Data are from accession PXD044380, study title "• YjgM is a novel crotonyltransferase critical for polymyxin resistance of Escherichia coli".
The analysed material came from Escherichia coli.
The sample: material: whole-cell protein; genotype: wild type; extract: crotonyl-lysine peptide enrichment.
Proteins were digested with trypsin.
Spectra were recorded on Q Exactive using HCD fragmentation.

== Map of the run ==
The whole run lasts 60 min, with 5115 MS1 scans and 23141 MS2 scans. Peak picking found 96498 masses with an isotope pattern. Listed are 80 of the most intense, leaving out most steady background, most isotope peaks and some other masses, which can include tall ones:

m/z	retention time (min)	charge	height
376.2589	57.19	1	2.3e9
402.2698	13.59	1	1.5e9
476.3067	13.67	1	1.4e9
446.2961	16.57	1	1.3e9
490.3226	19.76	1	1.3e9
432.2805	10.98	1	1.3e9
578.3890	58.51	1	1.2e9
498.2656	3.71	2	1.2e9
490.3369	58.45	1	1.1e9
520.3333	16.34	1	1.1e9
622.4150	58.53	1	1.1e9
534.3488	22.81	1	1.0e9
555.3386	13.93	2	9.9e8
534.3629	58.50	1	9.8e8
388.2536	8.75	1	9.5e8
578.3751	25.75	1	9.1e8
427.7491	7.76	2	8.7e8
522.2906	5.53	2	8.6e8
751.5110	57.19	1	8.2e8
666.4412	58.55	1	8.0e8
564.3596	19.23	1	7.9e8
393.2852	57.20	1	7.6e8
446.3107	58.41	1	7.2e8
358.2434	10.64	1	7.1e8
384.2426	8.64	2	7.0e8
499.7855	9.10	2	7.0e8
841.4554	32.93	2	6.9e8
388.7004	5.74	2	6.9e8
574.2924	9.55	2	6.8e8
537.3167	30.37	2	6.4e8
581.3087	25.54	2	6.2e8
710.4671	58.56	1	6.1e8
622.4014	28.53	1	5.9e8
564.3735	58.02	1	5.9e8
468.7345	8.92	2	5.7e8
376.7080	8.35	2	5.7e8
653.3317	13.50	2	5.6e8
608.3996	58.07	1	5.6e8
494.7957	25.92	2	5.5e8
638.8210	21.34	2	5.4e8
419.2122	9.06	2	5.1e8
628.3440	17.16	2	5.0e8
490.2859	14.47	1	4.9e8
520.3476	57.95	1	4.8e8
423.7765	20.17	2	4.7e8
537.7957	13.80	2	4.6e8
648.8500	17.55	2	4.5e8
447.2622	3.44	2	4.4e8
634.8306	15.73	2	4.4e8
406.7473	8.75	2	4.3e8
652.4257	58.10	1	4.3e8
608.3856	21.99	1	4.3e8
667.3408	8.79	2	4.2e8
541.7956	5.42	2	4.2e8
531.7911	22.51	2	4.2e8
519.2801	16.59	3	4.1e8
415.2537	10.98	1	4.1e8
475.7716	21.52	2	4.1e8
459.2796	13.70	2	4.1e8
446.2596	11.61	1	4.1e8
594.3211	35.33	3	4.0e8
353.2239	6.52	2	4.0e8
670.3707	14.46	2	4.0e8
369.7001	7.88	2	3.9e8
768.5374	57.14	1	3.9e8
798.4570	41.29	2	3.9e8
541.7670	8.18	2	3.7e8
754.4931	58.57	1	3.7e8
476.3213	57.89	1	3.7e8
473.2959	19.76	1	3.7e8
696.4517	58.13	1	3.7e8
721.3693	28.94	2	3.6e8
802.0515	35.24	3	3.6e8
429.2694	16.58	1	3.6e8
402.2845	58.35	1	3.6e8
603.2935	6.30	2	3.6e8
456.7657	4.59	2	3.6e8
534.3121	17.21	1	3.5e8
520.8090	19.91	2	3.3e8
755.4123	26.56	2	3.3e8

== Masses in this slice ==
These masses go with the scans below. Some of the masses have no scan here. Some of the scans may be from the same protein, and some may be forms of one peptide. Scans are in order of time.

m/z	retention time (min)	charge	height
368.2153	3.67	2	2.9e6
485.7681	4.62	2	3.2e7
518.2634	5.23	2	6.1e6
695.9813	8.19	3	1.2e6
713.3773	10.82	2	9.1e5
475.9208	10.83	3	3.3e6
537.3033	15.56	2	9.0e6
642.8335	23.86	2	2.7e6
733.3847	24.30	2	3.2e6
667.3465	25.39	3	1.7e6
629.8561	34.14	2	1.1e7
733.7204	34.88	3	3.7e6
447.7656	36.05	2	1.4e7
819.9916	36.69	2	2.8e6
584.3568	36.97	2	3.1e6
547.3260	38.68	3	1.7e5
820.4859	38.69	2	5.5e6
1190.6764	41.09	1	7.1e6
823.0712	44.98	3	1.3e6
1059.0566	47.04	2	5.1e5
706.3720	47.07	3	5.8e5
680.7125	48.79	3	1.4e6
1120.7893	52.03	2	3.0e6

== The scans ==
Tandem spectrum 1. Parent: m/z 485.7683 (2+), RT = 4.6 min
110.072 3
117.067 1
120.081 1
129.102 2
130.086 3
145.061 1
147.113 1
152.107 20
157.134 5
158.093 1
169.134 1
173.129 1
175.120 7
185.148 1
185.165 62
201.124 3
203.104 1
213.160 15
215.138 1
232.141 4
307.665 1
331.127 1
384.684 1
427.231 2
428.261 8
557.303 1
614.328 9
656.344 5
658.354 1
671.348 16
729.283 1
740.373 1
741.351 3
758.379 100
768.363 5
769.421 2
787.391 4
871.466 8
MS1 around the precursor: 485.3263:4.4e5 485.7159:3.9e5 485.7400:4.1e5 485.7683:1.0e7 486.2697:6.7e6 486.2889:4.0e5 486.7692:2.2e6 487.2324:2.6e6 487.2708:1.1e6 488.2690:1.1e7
Rank 1: VLSGGEK(cr)GR - firm
Peak assignments: 117.067 [internal SG-CO]; 145.061 [internal SG]; 158.093 [y1-NH3]; 173.129 [internal LS-CO]; 175.120 [y1]; 185.165 [a2]; 201.124 [internal LS]; 213.160 [b2]; 232.141 [y2]; 307.665 [y5 2+]; 331.127 [internal SGGE]; 427.231 [y8-H2O 2+]; 428.261 [y3]; 557.303 [y4]; 614.328 [y5]; 671.348 [y6]; 740.373 [y7-H2O]; 741.351 [y7-NH3]; 758.379 [y7]; 871.466 [y8]

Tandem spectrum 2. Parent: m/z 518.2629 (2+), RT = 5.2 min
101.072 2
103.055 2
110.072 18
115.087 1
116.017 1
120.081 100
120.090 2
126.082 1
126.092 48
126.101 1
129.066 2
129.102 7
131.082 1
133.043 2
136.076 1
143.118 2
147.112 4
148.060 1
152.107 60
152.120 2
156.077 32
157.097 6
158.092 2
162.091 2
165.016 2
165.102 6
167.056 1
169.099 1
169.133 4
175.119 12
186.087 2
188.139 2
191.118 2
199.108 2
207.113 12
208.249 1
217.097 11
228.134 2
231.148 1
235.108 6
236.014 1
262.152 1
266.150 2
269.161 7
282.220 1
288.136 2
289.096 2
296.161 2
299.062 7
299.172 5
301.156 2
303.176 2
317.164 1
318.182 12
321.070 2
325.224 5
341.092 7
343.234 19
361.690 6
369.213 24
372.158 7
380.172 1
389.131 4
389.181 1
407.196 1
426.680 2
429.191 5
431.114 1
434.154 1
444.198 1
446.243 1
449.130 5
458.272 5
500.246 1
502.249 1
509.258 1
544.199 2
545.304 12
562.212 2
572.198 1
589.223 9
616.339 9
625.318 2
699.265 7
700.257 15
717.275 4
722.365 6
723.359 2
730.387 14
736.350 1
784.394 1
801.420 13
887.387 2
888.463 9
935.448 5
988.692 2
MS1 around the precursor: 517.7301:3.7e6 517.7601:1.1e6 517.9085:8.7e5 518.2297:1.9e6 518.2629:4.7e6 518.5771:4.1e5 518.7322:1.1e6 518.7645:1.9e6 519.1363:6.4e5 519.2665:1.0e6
Rank 1: FSANASK(cr)SR - firm
Peak assignments: 120.081 [imm. F]; 158.092 [y1-NH3]; 175.119 [y1]; 207.113 [a2]; 217.097 [b2-H2O]; 235.108 [b2]; 262.152 [y2]; 288.136 [b3-H2O]; 458.272 [y3]; 509.258 [prec-H2O 2+]; 545.304 [y4]; 616.339 [y5]; 730.387 [y6]; 784.394 [y7-NH3]; 801.420 [y7]; 888.463 [y8]

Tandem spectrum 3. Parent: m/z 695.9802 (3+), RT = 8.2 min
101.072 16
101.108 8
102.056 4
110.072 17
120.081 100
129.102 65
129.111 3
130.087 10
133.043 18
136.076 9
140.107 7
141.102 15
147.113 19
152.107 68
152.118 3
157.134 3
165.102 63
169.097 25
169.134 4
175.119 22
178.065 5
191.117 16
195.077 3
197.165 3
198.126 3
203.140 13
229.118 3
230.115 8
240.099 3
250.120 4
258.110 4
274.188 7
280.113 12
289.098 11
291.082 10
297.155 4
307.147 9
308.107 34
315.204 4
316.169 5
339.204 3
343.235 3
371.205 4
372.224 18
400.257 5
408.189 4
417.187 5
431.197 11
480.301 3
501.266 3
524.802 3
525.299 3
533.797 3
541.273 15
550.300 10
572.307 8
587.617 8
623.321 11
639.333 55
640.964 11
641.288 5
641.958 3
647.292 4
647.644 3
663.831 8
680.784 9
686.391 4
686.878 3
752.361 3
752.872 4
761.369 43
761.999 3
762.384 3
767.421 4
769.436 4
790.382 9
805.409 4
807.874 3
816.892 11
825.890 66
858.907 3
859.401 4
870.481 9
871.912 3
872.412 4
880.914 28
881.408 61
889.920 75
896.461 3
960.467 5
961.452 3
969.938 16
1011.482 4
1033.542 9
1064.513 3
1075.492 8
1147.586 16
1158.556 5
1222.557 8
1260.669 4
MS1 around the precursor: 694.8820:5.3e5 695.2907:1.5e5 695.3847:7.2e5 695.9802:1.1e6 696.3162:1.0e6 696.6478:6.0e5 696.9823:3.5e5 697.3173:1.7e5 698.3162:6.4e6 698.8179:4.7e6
Rank 1: FC(cam)QEEDK(cr)STNRPYTSR - firm
Peak assignments: 101.072 [imm. Q]; 102.056 [imm. E]; 120.081 [imm. F]; 133.043 [imm. C(cam)]; 136.076 [imm. Y]; 175.119 [y1]; 230.115 [internal QE-CO]; 240.099 [internal QE-H2O]; 258.110 [internal QE]; 280.113 [a2]; 289.098 [internal C(cam)Q]; 308.107 [b2]; 541.273 [y9 2+]; 623.321 [y5]; 639.333 [y10 2+]; 752.361 [y12-H2O 2+]; 761.369 [y12 2+]; 762.384 [y6-NH3]; 816.892 [y13-H2O 2+]; 825.890 [y13 2+]; 880.914 [y14-H2O 2+]; 881.408 [y14-NH3 2+]; 889.920 [y14 2+]; 969.938 [y15 2+]; 1064.513 [y9-NH3]

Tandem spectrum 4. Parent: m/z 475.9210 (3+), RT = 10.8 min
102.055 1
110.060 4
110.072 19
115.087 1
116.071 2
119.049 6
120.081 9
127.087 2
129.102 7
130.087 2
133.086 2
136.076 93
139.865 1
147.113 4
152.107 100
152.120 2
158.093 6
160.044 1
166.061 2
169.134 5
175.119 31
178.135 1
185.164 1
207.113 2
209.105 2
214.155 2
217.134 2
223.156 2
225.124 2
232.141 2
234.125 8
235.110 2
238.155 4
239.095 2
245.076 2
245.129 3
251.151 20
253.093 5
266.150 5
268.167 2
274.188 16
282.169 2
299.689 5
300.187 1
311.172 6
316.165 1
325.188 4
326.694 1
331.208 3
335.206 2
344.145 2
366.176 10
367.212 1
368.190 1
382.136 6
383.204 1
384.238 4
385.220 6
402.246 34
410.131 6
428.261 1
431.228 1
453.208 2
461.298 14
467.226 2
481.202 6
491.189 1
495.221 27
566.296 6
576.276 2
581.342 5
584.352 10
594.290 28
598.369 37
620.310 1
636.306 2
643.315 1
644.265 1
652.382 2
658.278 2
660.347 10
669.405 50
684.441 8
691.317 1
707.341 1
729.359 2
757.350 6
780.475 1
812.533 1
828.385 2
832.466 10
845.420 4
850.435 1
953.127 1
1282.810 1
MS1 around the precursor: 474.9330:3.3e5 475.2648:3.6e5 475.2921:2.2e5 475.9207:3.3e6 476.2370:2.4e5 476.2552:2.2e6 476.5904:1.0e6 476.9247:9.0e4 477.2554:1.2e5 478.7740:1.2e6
Rank 1: LHDEVYAK(cr)QVR - firm
Peak assignments: 102.055 [imm. E]; 110.072 [imm. H]; 136.076 [imm. Y]; 158.093 [y1-NH3]; 175.119 [y1]; 207.113 [internal YA-CO]; 223.156 [a2]; 235.110 [internal YA]; 245.076 [internal DE]; 251.151 [b2]; 253.093 [internal HD]; 268.167 [internal AK(cr)]; 274.188 [y2]; 299.689 [y4 2+]; 325.188 [internal K(cr)Q]; 326.694 [y5-NH3 2+]; 335.206 [y5 2+]; 344.145 [internal DEV]; 366.176 [b3]; 382.136 [internal HDE]; 384.238 [y3-H2O]; 385.220 [y3-NH3]; 402.246 [y3]; 431.228 [internal YAK(cr)]; 467.226 [a4]; 481.202 [internal HDEV]; 495.221 [b4]; 566.296 [a5]; 576.276 [b5-H2O]; 581.342 [y4-NH3]; 594.290 [b5]; 598.369 [y4]; 652.382 [y5-NH3]; 669.405 [y5]; 729.359 [a6]; 757.350 [b6]; 828.385 [b7]; 832.466 [y6]

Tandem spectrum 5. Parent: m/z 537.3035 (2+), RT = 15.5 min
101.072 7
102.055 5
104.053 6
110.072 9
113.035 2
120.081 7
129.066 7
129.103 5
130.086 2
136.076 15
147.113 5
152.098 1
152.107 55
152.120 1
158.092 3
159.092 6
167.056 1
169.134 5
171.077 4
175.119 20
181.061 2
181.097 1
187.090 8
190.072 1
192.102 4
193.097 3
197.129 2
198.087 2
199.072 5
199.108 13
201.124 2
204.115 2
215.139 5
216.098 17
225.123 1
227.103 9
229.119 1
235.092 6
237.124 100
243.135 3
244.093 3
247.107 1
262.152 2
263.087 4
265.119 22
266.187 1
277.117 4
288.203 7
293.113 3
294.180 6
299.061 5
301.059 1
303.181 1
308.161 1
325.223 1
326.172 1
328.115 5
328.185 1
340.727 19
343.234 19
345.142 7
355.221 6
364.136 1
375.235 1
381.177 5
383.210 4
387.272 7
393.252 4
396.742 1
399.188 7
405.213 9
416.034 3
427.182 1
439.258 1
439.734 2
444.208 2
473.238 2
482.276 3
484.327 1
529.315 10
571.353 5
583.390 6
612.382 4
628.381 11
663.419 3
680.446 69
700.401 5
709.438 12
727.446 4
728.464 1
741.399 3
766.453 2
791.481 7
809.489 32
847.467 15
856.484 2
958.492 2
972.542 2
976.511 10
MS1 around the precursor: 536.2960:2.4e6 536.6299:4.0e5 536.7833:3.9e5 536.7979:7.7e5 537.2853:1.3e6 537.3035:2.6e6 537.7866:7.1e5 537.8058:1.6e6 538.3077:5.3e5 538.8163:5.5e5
Rank 1: TPM(ox)IRRQR - fair
Peak assignments: 101.072 [imm. Q]; 104.053 [imm. M]; 158.092 [y1-NH3]; 175.119 [y1]; 181.097 [b2-H2O]; 199.108 [b2]; 303.181 [y2]; 728.464 [y5]

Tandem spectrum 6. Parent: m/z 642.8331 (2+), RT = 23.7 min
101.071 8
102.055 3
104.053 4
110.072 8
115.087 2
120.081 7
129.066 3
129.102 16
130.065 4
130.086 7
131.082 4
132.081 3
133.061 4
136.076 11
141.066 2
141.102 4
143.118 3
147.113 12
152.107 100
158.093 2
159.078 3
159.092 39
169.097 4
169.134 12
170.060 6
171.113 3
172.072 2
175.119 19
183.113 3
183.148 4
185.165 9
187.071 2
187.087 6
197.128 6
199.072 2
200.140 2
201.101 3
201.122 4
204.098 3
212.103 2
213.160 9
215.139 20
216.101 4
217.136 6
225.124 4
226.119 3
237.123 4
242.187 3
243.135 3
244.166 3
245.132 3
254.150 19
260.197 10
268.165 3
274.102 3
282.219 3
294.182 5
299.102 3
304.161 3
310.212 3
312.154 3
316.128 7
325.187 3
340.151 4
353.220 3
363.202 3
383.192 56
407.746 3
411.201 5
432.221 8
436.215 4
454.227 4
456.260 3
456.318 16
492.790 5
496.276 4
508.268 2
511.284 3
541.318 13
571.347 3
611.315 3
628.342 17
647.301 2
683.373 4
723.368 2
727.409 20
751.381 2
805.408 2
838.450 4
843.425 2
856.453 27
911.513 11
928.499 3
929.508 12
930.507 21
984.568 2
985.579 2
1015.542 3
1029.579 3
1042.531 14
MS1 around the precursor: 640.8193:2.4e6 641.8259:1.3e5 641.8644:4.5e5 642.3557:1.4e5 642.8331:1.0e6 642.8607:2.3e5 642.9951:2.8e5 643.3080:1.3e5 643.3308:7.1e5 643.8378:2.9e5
Rank 1: ELWEVK(cr)QER - firm
Peak assignments: 101.071 [imm. Q]; 102.055 [a1]; 158.093 [y1-NH3]; 159.092 [imm. W]; 175.119 [y1]; 215.139 [a2]; 225.124 [b2-H2O]; 243.135 [b2]; 304.161 [y2]; 411.201 [b3-H2O]; 432.221 [y3]; 454.227 [internal K(cr)QE]; 611.315 [y4-NH3]; 628.342 [y4]; 727.409 [y5]; 838.450 [y6-H2O]; 856.453 [y6]; 1042.531 [y7]

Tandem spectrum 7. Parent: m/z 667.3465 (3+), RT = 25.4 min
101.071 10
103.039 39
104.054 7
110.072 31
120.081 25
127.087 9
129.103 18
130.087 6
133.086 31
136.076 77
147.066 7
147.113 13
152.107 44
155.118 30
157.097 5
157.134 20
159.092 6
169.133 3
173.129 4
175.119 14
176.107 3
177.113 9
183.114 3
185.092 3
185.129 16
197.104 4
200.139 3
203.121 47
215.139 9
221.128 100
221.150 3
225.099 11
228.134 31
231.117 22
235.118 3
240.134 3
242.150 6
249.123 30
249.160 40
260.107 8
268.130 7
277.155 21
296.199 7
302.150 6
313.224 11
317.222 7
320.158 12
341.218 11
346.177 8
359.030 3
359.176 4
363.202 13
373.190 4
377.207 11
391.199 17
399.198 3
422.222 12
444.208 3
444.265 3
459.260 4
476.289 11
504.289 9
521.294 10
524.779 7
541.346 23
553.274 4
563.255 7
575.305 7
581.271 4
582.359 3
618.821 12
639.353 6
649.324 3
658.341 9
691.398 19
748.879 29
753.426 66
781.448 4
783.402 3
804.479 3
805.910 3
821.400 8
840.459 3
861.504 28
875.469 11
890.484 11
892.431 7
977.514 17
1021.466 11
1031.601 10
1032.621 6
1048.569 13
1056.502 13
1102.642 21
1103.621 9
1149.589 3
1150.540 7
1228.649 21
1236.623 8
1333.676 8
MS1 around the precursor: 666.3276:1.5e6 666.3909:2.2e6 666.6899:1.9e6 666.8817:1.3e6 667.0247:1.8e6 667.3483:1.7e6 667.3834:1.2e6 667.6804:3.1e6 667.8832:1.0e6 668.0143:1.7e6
Rank 1: GGIYLYPSTASHPDGK(cr)LR - firm
Peak assignments: 110.072 [imm. H]; 136.076 [imm. Y]; 175.119 [y1]; 200.139 [a3]; 228.134 [b3]; 363.202 [a4]; 373.190 [b4-H2O]; 391.199 [b4]; 444.208 [internal PSTAS]; 524.779 [y9 2+]; 541.346 [y4]; 575.305 [y10 2+]; 581.271 [internal PSTASH]; 618.821 [y11 2+]; 639.353 [y5-NH3]; 658.341 [y12-H2O 2+]; 748.879 [y13 2+]; 753.426 [y6]; 890.484 [y7]; 977.514 [y8]; 1236.623 [y11]; 1333.676 [y12]
Likely co-fragmented peptide: VMAGLGIAVVSTSK [z=2] - 147.113 [y1]; 231.117 [b2]; 359.176 [b4]; 422.222 [y4]; 521.294 [y5]; 691.398 [y7]; 804.479 [y8]; 861.504 [y9]; 1102.642 [y12]

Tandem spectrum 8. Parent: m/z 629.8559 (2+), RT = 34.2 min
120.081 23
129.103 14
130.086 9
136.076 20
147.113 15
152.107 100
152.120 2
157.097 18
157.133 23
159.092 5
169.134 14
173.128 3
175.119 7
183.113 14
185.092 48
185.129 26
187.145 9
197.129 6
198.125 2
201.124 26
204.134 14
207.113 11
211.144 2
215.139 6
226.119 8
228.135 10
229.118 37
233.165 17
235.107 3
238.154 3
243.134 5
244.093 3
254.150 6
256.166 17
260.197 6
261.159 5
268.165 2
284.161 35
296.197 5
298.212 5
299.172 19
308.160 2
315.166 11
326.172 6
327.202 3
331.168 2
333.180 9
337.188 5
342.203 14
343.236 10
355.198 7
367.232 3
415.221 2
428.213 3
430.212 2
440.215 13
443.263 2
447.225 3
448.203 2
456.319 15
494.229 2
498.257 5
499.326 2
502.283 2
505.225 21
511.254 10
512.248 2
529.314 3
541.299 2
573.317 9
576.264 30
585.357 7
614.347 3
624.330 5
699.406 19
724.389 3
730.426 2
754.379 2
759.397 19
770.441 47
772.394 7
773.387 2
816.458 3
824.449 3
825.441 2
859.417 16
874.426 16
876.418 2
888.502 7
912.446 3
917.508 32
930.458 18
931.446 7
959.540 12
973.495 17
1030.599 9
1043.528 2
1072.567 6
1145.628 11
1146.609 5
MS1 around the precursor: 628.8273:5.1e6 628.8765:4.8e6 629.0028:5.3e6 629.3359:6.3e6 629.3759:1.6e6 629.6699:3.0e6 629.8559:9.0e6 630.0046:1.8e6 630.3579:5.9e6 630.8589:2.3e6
Rank 1: LDLFANEK(cr)LK - firm
Peak assignments: 120.081 [imm. F]; 129.103 [y1-H2O]; 130.086 [y1-NH3]; 147.113 [y1]; 201.124 [a2]; 229.118 [b2]; 260.197 [y2]; 342.203 [b3]; 440.215 [internal NEK(cr)]; 447.225 [internal DLFA]; 456.319 [y3]; 511.254 [internal ANEK(cr)]; 573.317 [y9 2+]; 585.357 [y4]; 699.406 [y5]; 770.441 [y6]; 917.508 [y7]; 1030.599 [y8]; 1145.628 [y9]

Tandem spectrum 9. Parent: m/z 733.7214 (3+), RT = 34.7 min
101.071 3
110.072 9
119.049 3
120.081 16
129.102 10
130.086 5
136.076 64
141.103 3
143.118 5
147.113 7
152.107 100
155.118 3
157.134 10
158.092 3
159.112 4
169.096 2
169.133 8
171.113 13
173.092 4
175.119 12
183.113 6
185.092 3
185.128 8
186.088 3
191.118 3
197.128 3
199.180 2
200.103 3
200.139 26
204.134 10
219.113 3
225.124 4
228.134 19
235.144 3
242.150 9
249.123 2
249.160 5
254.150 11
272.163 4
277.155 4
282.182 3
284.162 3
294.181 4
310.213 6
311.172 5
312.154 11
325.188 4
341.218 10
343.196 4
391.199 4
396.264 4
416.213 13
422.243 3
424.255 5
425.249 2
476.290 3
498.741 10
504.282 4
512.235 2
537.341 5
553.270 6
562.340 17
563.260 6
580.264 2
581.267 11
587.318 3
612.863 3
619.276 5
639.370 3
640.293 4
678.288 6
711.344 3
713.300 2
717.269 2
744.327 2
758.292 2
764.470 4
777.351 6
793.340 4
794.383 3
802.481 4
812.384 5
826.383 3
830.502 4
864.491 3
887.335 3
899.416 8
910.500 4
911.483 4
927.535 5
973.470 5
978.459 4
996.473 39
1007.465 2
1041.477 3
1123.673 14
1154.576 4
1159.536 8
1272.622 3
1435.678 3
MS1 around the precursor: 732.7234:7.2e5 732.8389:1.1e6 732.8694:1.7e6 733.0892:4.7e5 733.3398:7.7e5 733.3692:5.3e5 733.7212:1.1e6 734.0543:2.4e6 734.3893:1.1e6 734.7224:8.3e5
Rank 1: NLLK(cr)GGIYLYPSTASHPDGK - firm
Peak assignments: 110.072 [imm. H]; 129.102 [y1-H2O]; 130.086 [y1-NH3]; 136.076 [imm. Y]; 147.113 [y1]; 200.139 [a2]; 204.134 [y2]; 228.134 [b2]; 311.172 [internal K(cr)GG]; 341.218 [b3]; 391.199 [internal GGIY]; 416.213 [y4]; 424.255 [internal LK(cr)GG]; 498.741 [y10 2+]; 537.341 [b4]; 553.270 [y5]; 580.264 [y11 2+]; 581.267 [internal PSTASH]; 640.293 [y6]; 711.344 [y7]; 764.470 [b7]; 794.383 [y8-H2O]; 812.384 [y8]; 899.416 [y9]; 910.500 [b8-NH3]; 927.535 [b8]; 978.459 [y10-H2O]; 996.473 [y10]; 1159.536 [y11]; 1272.622 [y12]; 1435.678 [y13]

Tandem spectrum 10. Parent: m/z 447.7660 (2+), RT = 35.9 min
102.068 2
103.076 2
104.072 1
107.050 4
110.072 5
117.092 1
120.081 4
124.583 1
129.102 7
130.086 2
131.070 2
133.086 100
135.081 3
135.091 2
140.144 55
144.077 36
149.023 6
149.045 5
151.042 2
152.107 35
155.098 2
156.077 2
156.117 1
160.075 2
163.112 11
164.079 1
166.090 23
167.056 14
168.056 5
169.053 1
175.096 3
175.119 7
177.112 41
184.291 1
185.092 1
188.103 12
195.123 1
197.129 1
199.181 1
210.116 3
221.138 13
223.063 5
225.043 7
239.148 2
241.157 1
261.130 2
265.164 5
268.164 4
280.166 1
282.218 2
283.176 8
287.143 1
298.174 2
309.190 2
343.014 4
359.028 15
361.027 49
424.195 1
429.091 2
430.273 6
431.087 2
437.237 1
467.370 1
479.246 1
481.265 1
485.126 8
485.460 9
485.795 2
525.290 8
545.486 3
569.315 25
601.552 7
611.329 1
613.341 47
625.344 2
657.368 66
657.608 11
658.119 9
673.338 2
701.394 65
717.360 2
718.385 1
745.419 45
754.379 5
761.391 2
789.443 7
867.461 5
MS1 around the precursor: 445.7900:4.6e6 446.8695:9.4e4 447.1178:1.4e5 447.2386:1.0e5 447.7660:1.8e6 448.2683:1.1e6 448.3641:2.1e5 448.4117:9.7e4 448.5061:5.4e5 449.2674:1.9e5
Rank 1: none found

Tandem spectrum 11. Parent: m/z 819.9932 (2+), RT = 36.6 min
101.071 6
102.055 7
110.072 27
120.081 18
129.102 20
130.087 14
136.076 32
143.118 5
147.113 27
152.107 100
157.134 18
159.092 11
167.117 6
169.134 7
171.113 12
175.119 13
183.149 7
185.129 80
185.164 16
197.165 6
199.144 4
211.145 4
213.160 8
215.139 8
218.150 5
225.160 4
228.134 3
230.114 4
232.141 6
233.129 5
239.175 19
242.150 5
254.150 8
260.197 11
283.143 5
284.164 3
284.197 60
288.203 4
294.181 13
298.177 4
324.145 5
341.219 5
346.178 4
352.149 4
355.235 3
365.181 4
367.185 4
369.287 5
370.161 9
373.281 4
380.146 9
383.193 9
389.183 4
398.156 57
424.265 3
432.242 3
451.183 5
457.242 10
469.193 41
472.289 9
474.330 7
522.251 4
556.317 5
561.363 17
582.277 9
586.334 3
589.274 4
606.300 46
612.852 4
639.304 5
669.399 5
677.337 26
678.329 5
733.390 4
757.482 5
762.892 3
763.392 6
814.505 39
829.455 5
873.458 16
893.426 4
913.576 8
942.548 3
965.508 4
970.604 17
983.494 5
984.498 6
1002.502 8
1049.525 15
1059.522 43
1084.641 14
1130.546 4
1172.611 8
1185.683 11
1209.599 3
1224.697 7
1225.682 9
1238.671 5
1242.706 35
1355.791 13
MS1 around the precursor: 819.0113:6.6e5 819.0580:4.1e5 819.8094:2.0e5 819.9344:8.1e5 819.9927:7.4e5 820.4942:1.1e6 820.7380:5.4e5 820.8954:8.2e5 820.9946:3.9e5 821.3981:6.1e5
Rank 1: LAVLGTNGVGK(cr)STLLK - firm
Peak assignments: 129.102 [y1-H2O]; 130.087 [y1-NH3]; 147.113 [y1]; 157.134 [a2]; 167.117 [b2-H2O]; 185.129 [b2]; 260.197 [y2]; 284.197 [b3]; 341.219 [internal AVLG]; 373.281 [y3]; 474.330 [y4]; 561.363 [y5]; 612.852 [y12-H2O 2+]; 669.399 [b7]; 757.482 [y6]; 814.505 [y7]; 913.576 [y8]; 970.604 [y9]; 1084.641 [y10]; 1185.683 [y11]; 1224.697 [y12-H2O]; 1225.682 [y12-NH3]; 1242.706 [y12]; 1355.791 [y13]

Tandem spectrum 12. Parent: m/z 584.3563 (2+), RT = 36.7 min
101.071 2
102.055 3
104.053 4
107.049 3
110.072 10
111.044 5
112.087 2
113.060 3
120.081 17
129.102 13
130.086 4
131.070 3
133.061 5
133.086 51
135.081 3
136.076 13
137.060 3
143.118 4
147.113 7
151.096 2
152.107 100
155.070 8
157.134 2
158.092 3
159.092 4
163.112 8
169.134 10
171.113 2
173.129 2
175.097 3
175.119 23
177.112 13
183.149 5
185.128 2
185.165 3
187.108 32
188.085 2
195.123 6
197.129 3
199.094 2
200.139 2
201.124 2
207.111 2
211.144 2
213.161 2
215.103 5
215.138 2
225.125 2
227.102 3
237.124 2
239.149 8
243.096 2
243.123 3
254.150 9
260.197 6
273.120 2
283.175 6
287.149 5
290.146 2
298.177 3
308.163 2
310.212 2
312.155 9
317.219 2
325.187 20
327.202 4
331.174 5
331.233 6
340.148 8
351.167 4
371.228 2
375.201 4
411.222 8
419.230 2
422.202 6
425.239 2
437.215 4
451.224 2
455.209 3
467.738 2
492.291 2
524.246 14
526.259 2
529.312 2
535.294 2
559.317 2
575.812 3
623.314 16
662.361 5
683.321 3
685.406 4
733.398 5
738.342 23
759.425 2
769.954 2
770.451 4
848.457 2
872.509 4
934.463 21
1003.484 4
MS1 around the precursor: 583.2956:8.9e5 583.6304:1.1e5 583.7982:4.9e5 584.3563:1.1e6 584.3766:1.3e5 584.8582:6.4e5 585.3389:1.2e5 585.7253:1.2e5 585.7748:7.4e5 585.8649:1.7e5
Rank 1: not identified

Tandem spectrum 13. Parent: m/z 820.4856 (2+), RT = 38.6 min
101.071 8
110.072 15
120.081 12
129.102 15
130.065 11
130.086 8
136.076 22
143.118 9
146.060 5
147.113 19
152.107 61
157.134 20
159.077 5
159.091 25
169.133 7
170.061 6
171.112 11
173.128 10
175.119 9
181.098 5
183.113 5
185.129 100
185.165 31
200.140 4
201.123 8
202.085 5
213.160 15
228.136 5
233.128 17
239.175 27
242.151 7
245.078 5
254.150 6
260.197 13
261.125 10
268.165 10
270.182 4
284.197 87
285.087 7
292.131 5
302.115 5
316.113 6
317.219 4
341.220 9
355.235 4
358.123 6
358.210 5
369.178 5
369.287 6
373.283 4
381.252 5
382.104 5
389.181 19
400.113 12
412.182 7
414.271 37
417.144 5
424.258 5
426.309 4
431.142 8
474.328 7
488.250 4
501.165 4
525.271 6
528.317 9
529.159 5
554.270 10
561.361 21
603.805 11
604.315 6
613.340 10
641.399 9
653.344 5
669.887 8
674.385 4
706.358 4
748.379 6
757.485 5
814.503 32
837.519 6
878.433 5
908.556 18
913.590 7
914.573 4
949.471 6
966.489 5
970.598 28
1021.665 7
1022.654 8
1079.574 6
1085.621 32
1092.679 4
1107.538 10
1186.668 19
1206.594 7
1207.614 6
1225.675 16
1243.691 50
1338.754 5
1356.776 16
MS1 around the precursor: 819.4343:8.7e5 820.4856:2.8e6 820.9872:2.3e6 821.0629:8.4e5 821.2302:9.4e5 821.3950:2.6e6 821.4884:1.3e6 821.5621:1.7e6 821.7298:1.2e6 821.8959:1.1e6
Compared with scan 11, the neutral mass is about 0.98 Da heavier. The peaks in common include that scan's y1, y2, y3, y4, y5, y6, y7 and y9. Moved by the same mass: scan 11's y10 to 1085.621, y11 to 1186.668, y12 to 1243.691, y13 to 1356.776.
Rank 1: LAVLGTN(deam)GVGK(cr)STLLK - good
Peak assignments: 129.102 [y1-H2O]; 130.086 [y1-NH3]; 143.118 [internal AV-CO]; 147.113 [y1]; 157.134 [a2]; 159.077 [internal GT]; 171.112 [internal AV]; 185.129 [b2]; 185.165 [internal VL-CO]; 213.160 [internal VL]; 254.150 [internal GK(cr)]; 260.197 [y2]; 270.182 [internal VLG]; 284.197 [b3]; 341.220 [internal AVLG]; 373.283 [y3]; 474.328 [y4]; 561.361 [y5]; 613.340 [y12-H2O 2+]; 653.344 [b7-NH3]; 669.887 [y13-H2O 2+]; 757.485 [y6]; 814.503 [y7]; 970.598 [y9]; 1085.621 [y10]; 1186.668 [y11]; 1225.675 [y12-H2O]; 1243.691 [y12]; 1338.754 [y13-H2O]; 1356.776 [y13]

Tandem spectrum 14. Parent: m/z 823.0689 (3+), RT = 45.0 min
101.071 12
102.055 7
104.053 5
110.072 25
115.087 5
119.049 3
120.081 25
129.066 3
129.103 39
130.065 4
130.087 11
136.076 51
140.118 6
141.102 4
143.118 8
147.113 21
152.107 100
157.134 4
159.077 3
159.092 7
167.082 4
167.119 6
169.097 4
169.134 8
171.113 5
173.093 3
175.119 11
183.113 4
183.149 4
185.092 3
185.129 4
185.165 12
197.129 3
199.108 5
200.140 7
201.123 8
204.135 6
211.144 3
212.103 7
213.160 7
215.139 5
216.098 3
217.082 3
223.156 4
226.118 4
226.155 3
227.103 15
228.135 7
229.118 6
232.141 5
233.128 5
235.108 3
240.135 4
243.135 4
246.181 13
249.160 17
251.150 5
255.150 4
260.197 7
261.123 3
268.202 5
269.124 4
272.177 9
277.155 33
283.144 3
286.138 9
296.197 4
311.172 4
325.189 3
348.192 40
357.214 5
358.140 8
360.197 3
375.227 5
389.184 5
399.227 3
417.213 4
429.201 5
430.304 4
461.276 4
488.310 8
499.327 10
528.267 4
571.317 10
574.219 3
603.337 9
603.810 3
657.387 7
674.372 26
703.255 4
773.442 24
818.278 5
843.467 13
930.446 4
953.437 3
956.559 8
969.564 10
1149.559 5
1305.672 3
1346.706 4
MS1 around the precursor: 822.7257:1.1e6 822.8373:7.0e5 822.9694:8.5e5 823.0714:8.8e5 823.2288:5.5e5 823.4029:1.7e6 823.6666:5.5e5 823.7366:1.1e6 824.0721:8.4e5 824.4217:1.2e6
Rank 1: IYALPEMSEEDGYK(cr)VADLEVK - firm
Peak assignments: 102.055 [imm. E]; 104.053 [imm. M]; 129.103 [y1-H2O]; 130.087 [y1-NH3]; 136.076 [imm. Y]; 147.113 [y1]; 246.181 [y2]; 249.160 [a2]; 277.155 [b2]; 286.138 [internal VAD]; 348.192 [b3]; 357.214 [y3-H2O]; 375.227 [y3]; 399.227 [internal VADL]; 417.213 [internal GYK(cr)]; 429.201 [internal ADLE]; 461.276 [b4]; 488.310 [y4]; 574.219 [internal PEMSE]; 603.337 [y5]; 674.372 [y6]; 773.442 [y7]; 969.564 [y8]

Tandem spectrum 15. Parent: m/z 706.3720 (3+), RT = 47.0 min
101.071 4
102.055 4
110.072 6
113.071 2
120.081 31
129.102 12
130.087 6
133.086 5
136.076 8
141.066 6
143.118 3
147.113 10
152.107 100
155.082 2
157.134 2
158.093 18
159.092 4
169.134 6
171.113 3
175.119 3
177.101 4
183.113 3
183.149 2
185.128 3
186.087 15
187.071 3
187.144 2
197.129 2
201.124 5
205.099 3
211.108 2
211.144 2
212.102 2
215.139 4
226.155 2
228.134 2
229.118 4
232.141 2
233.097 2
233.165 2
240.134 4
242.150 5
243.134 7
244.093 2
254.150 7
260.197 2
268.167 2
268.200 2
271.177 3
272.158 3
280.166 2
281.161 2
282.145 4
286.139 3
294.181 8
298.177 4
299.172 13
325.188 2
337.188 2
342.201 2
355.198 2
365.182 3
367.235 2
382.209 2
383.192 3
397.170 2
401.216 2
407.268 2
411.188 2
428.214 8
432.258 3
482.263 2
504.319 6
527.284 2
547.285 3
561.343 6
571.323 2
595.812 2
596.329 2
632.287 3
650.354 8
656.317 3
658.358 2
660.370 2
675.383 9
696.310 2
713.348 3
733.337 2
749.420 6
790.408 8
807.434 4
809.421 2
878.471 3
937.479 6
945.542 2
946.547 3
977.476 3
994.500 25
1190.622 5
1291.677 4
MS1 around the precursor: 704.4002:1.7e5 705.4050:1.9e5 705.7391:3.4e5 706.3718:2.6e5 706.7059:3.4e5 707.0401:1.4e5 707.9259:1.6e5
Rank 1: NALEVEGLTK(cr)GFDNGPLFK - firm
Peak assignments: 102.055 [imm. E]; 120.081 [imm. F]; 129.102 [y1-H2O]; 130.087 [y1-NH3]; 147.113 [y1]; 158.093 [a2]; 186.087 [b2]; 254.150 [internal GLT-H2O]; 268.167 [internal GPL]; 271.177 [a3]; 272.158 [internal GLT]; 281.161 [b3-H2O]; 282.145 [b3-NH3]; 286.139 [internal VEG]; 294.181 [y2]; 299.172 [b3]; 337.188 [internal TK(cr)G-H2O]; 342.201 [internal LEV]; 355.198 [internal TK(cr)G]; 382.209 [internal NGPL]; 401.216 [internal K(cr)GF]; 407.268 [y3]; 411.188 [b4-NH3]; 428.214 [b4]; 504.319 [y4]; 527.284 [b5]; 561.343 [y5]; 595.812 [y10 2+]; 658.358 [y6-NH3]; 675.383 [y6]; 713.348 [b7]; 790.408 [y7]; 937.479 [y8]; 977.476 [y9-NH3]; 994.500 [y9]; 1190.622 [y10]; 1291.677 [y11]

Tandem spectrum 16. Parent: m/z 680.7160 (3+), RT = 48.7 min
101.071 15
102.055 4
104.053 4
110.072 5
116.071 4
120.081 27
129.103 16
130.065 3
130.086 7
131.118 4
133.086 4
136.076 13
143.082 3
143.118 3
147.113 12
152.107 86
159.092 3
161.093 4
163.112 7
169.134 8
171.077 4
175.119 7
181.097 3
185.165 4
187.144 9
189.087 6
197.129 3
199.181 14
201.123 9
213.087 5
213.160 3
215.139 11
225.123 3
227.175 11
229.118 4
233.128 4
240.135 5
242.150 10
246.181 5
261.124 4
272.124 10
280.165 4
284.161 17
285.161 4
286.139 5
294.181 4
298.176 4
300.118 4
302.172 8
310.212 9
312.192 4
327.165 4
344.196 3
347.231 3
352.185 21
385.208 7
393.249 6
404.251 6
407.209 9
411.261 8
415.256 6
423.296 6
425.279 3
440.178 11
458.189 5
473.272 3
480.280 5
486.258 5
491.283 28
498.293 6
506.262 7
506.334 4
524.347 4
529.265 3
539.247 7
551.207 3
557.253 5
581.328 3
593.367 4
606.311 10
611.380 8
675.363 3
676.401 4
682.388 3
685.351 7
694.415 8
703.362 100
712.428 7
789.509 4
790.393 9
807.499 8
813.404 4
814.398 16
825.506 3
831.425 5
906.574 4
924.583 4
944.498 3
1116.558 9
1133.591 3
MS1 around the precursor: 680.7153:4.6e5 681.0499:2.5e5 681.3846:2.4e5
Rank 1: STLLK(cr)TLVGDLQPDSGTVK - good
Peak assignments: 101.071 [imm. Q]; 129.103 [y1-H2O]; 130.086 [y1-NH3]; 147.113 [y1]; 161.093 [a2]; 171.077 [b2-H2O]; 185.165 [internal LV-CO]; 187.144 [internal TL-CO]; 189.087 [b2]; 197.129 [internal TL-H2O]; 199.181 [internal LL-CO]; 201.123 [internal TV]; 213.087 [internal PD]; 213.160 [internal LV]; 215.139 [internal TL]; 227.175 [internal LL]; 229.118 [internal DL]; 242.150 [internal LQ]; 246.181 [y2]; 272.124 [internal VGD]; 280.165 [internal K(cr)T-H2O]; 284.161 [b3-H2O]; 286.139 [internal GDL]; 298.176 [internal K(cr)T]; 300.118 [internal PDS]; 302.172 [b3]; 310.212 [internal LK(cr)]; 347.231 [y3]; 352.185 [y7 2+]; 385.208 [internal LVGD]; 393.249 [internal LK(cr)T-H2O]; 404.251 [y4]; 407.209 [y8-H2O 2+]; 411.261 [internal LK(cr)T]; 415.256 [b4]; 423.296 [internal LLK(cr)]; 458.189 [internal PDSGT]; 473.272 [y5-H2O]; 491.283 [y5]; 524.347 [internal TLLK(cr)]; 593.367 [b5-H2O]; 606.311 [y6]; 611.380 [b5]; 685.351 [y7-H2O]; 694.415 [b6-H2O]; 703.362 [y7]; 712.428 [b6]; 807.499 [b7-H2O]; 813.404 [y8-H2O]; 814.398 [y8-NH3]; 825.506 [b7]; 831.425 [y8]; 906.574 [b8-H2O]; 924.583 [b8]; 944.498 [y9]; 1116.558 [y11]

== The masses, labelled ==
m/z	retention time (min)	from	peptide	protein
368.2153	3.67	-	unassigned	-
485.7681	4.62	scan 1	VLSGGEK(cr)GR	ybiT
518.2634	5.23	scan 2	FSANASK(cr)SR	ybiT
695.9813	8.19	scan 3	FC(cam)QEEDK(cr)STNRPYTSR	fbp
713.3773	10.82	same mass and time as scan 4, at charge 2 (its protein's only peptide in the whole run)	LHDEVYAK(cr)QVR	diaA (rests on one peptide)
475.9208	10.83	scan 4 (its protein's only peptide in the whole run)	LHDEVYAK(cr)QVR	diaA (rests on one peptide)
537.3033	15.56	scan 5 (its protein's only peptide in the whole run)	TPM(ox)IRRQR (uncertain)	fdhF, if the peptide is right (rests on one peptide)
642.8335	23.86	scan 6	ELWEVK(cr)QER	ybiT
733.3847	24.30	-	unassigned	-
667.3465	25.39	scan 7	GGIYLYPSTASHPDGK(cr)LR	fbp
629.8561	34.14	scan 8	LDLFANEK(cr)LK	fbp
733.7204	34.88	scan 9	NLLK(cr)GGIYLYPSTASHPDGK	fbp
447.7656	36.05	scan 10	unassigned	-
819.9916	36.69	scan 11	LAVLGTNGVGK(cr)STLLK	ybiT
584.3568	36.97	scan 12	unassigned	-
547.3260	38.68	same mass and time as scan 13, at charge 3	LAVLGTN(deam)GVGK(cr)STLLK	ybiT
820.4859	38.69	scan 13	LAVLGTN(deam)GVGK(cr)STLLK	ybiT
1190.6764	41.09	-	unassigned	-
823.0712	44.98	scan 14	IYALPEMSEEDGYK(cr)VADLEVK	ybiT
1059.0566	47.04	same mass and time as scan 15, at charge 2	NALEVEGLTK(cr)GFDNGPLFK	ybiT
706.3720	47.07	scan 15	NALEVEGLTK(cr)GFDNGPLFK	ybiT
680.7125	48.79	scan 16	STLLK(cr)TLVGDLQPDSGTVK	ybiT
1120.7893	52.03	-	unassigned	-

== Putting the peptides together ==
- Scans 1, 2, 6, 11, 13, 14, 15 and 16: 7 peptides of Probable ATP-binding protein YbiT (ybiT, P0A9U5). These scans cover residues 91-99, 102-122, 272-280, 318-336, 348-377 and 438-446 of its 530 residues.
- Scans 3, 7, 8 and 9: 4 peptides of Fructose-1,6-bisphosphatase class 1 (fbp, Q8XCF0). These scans cover residues 65-74, 223-238 and 250-271 of its 332 residues.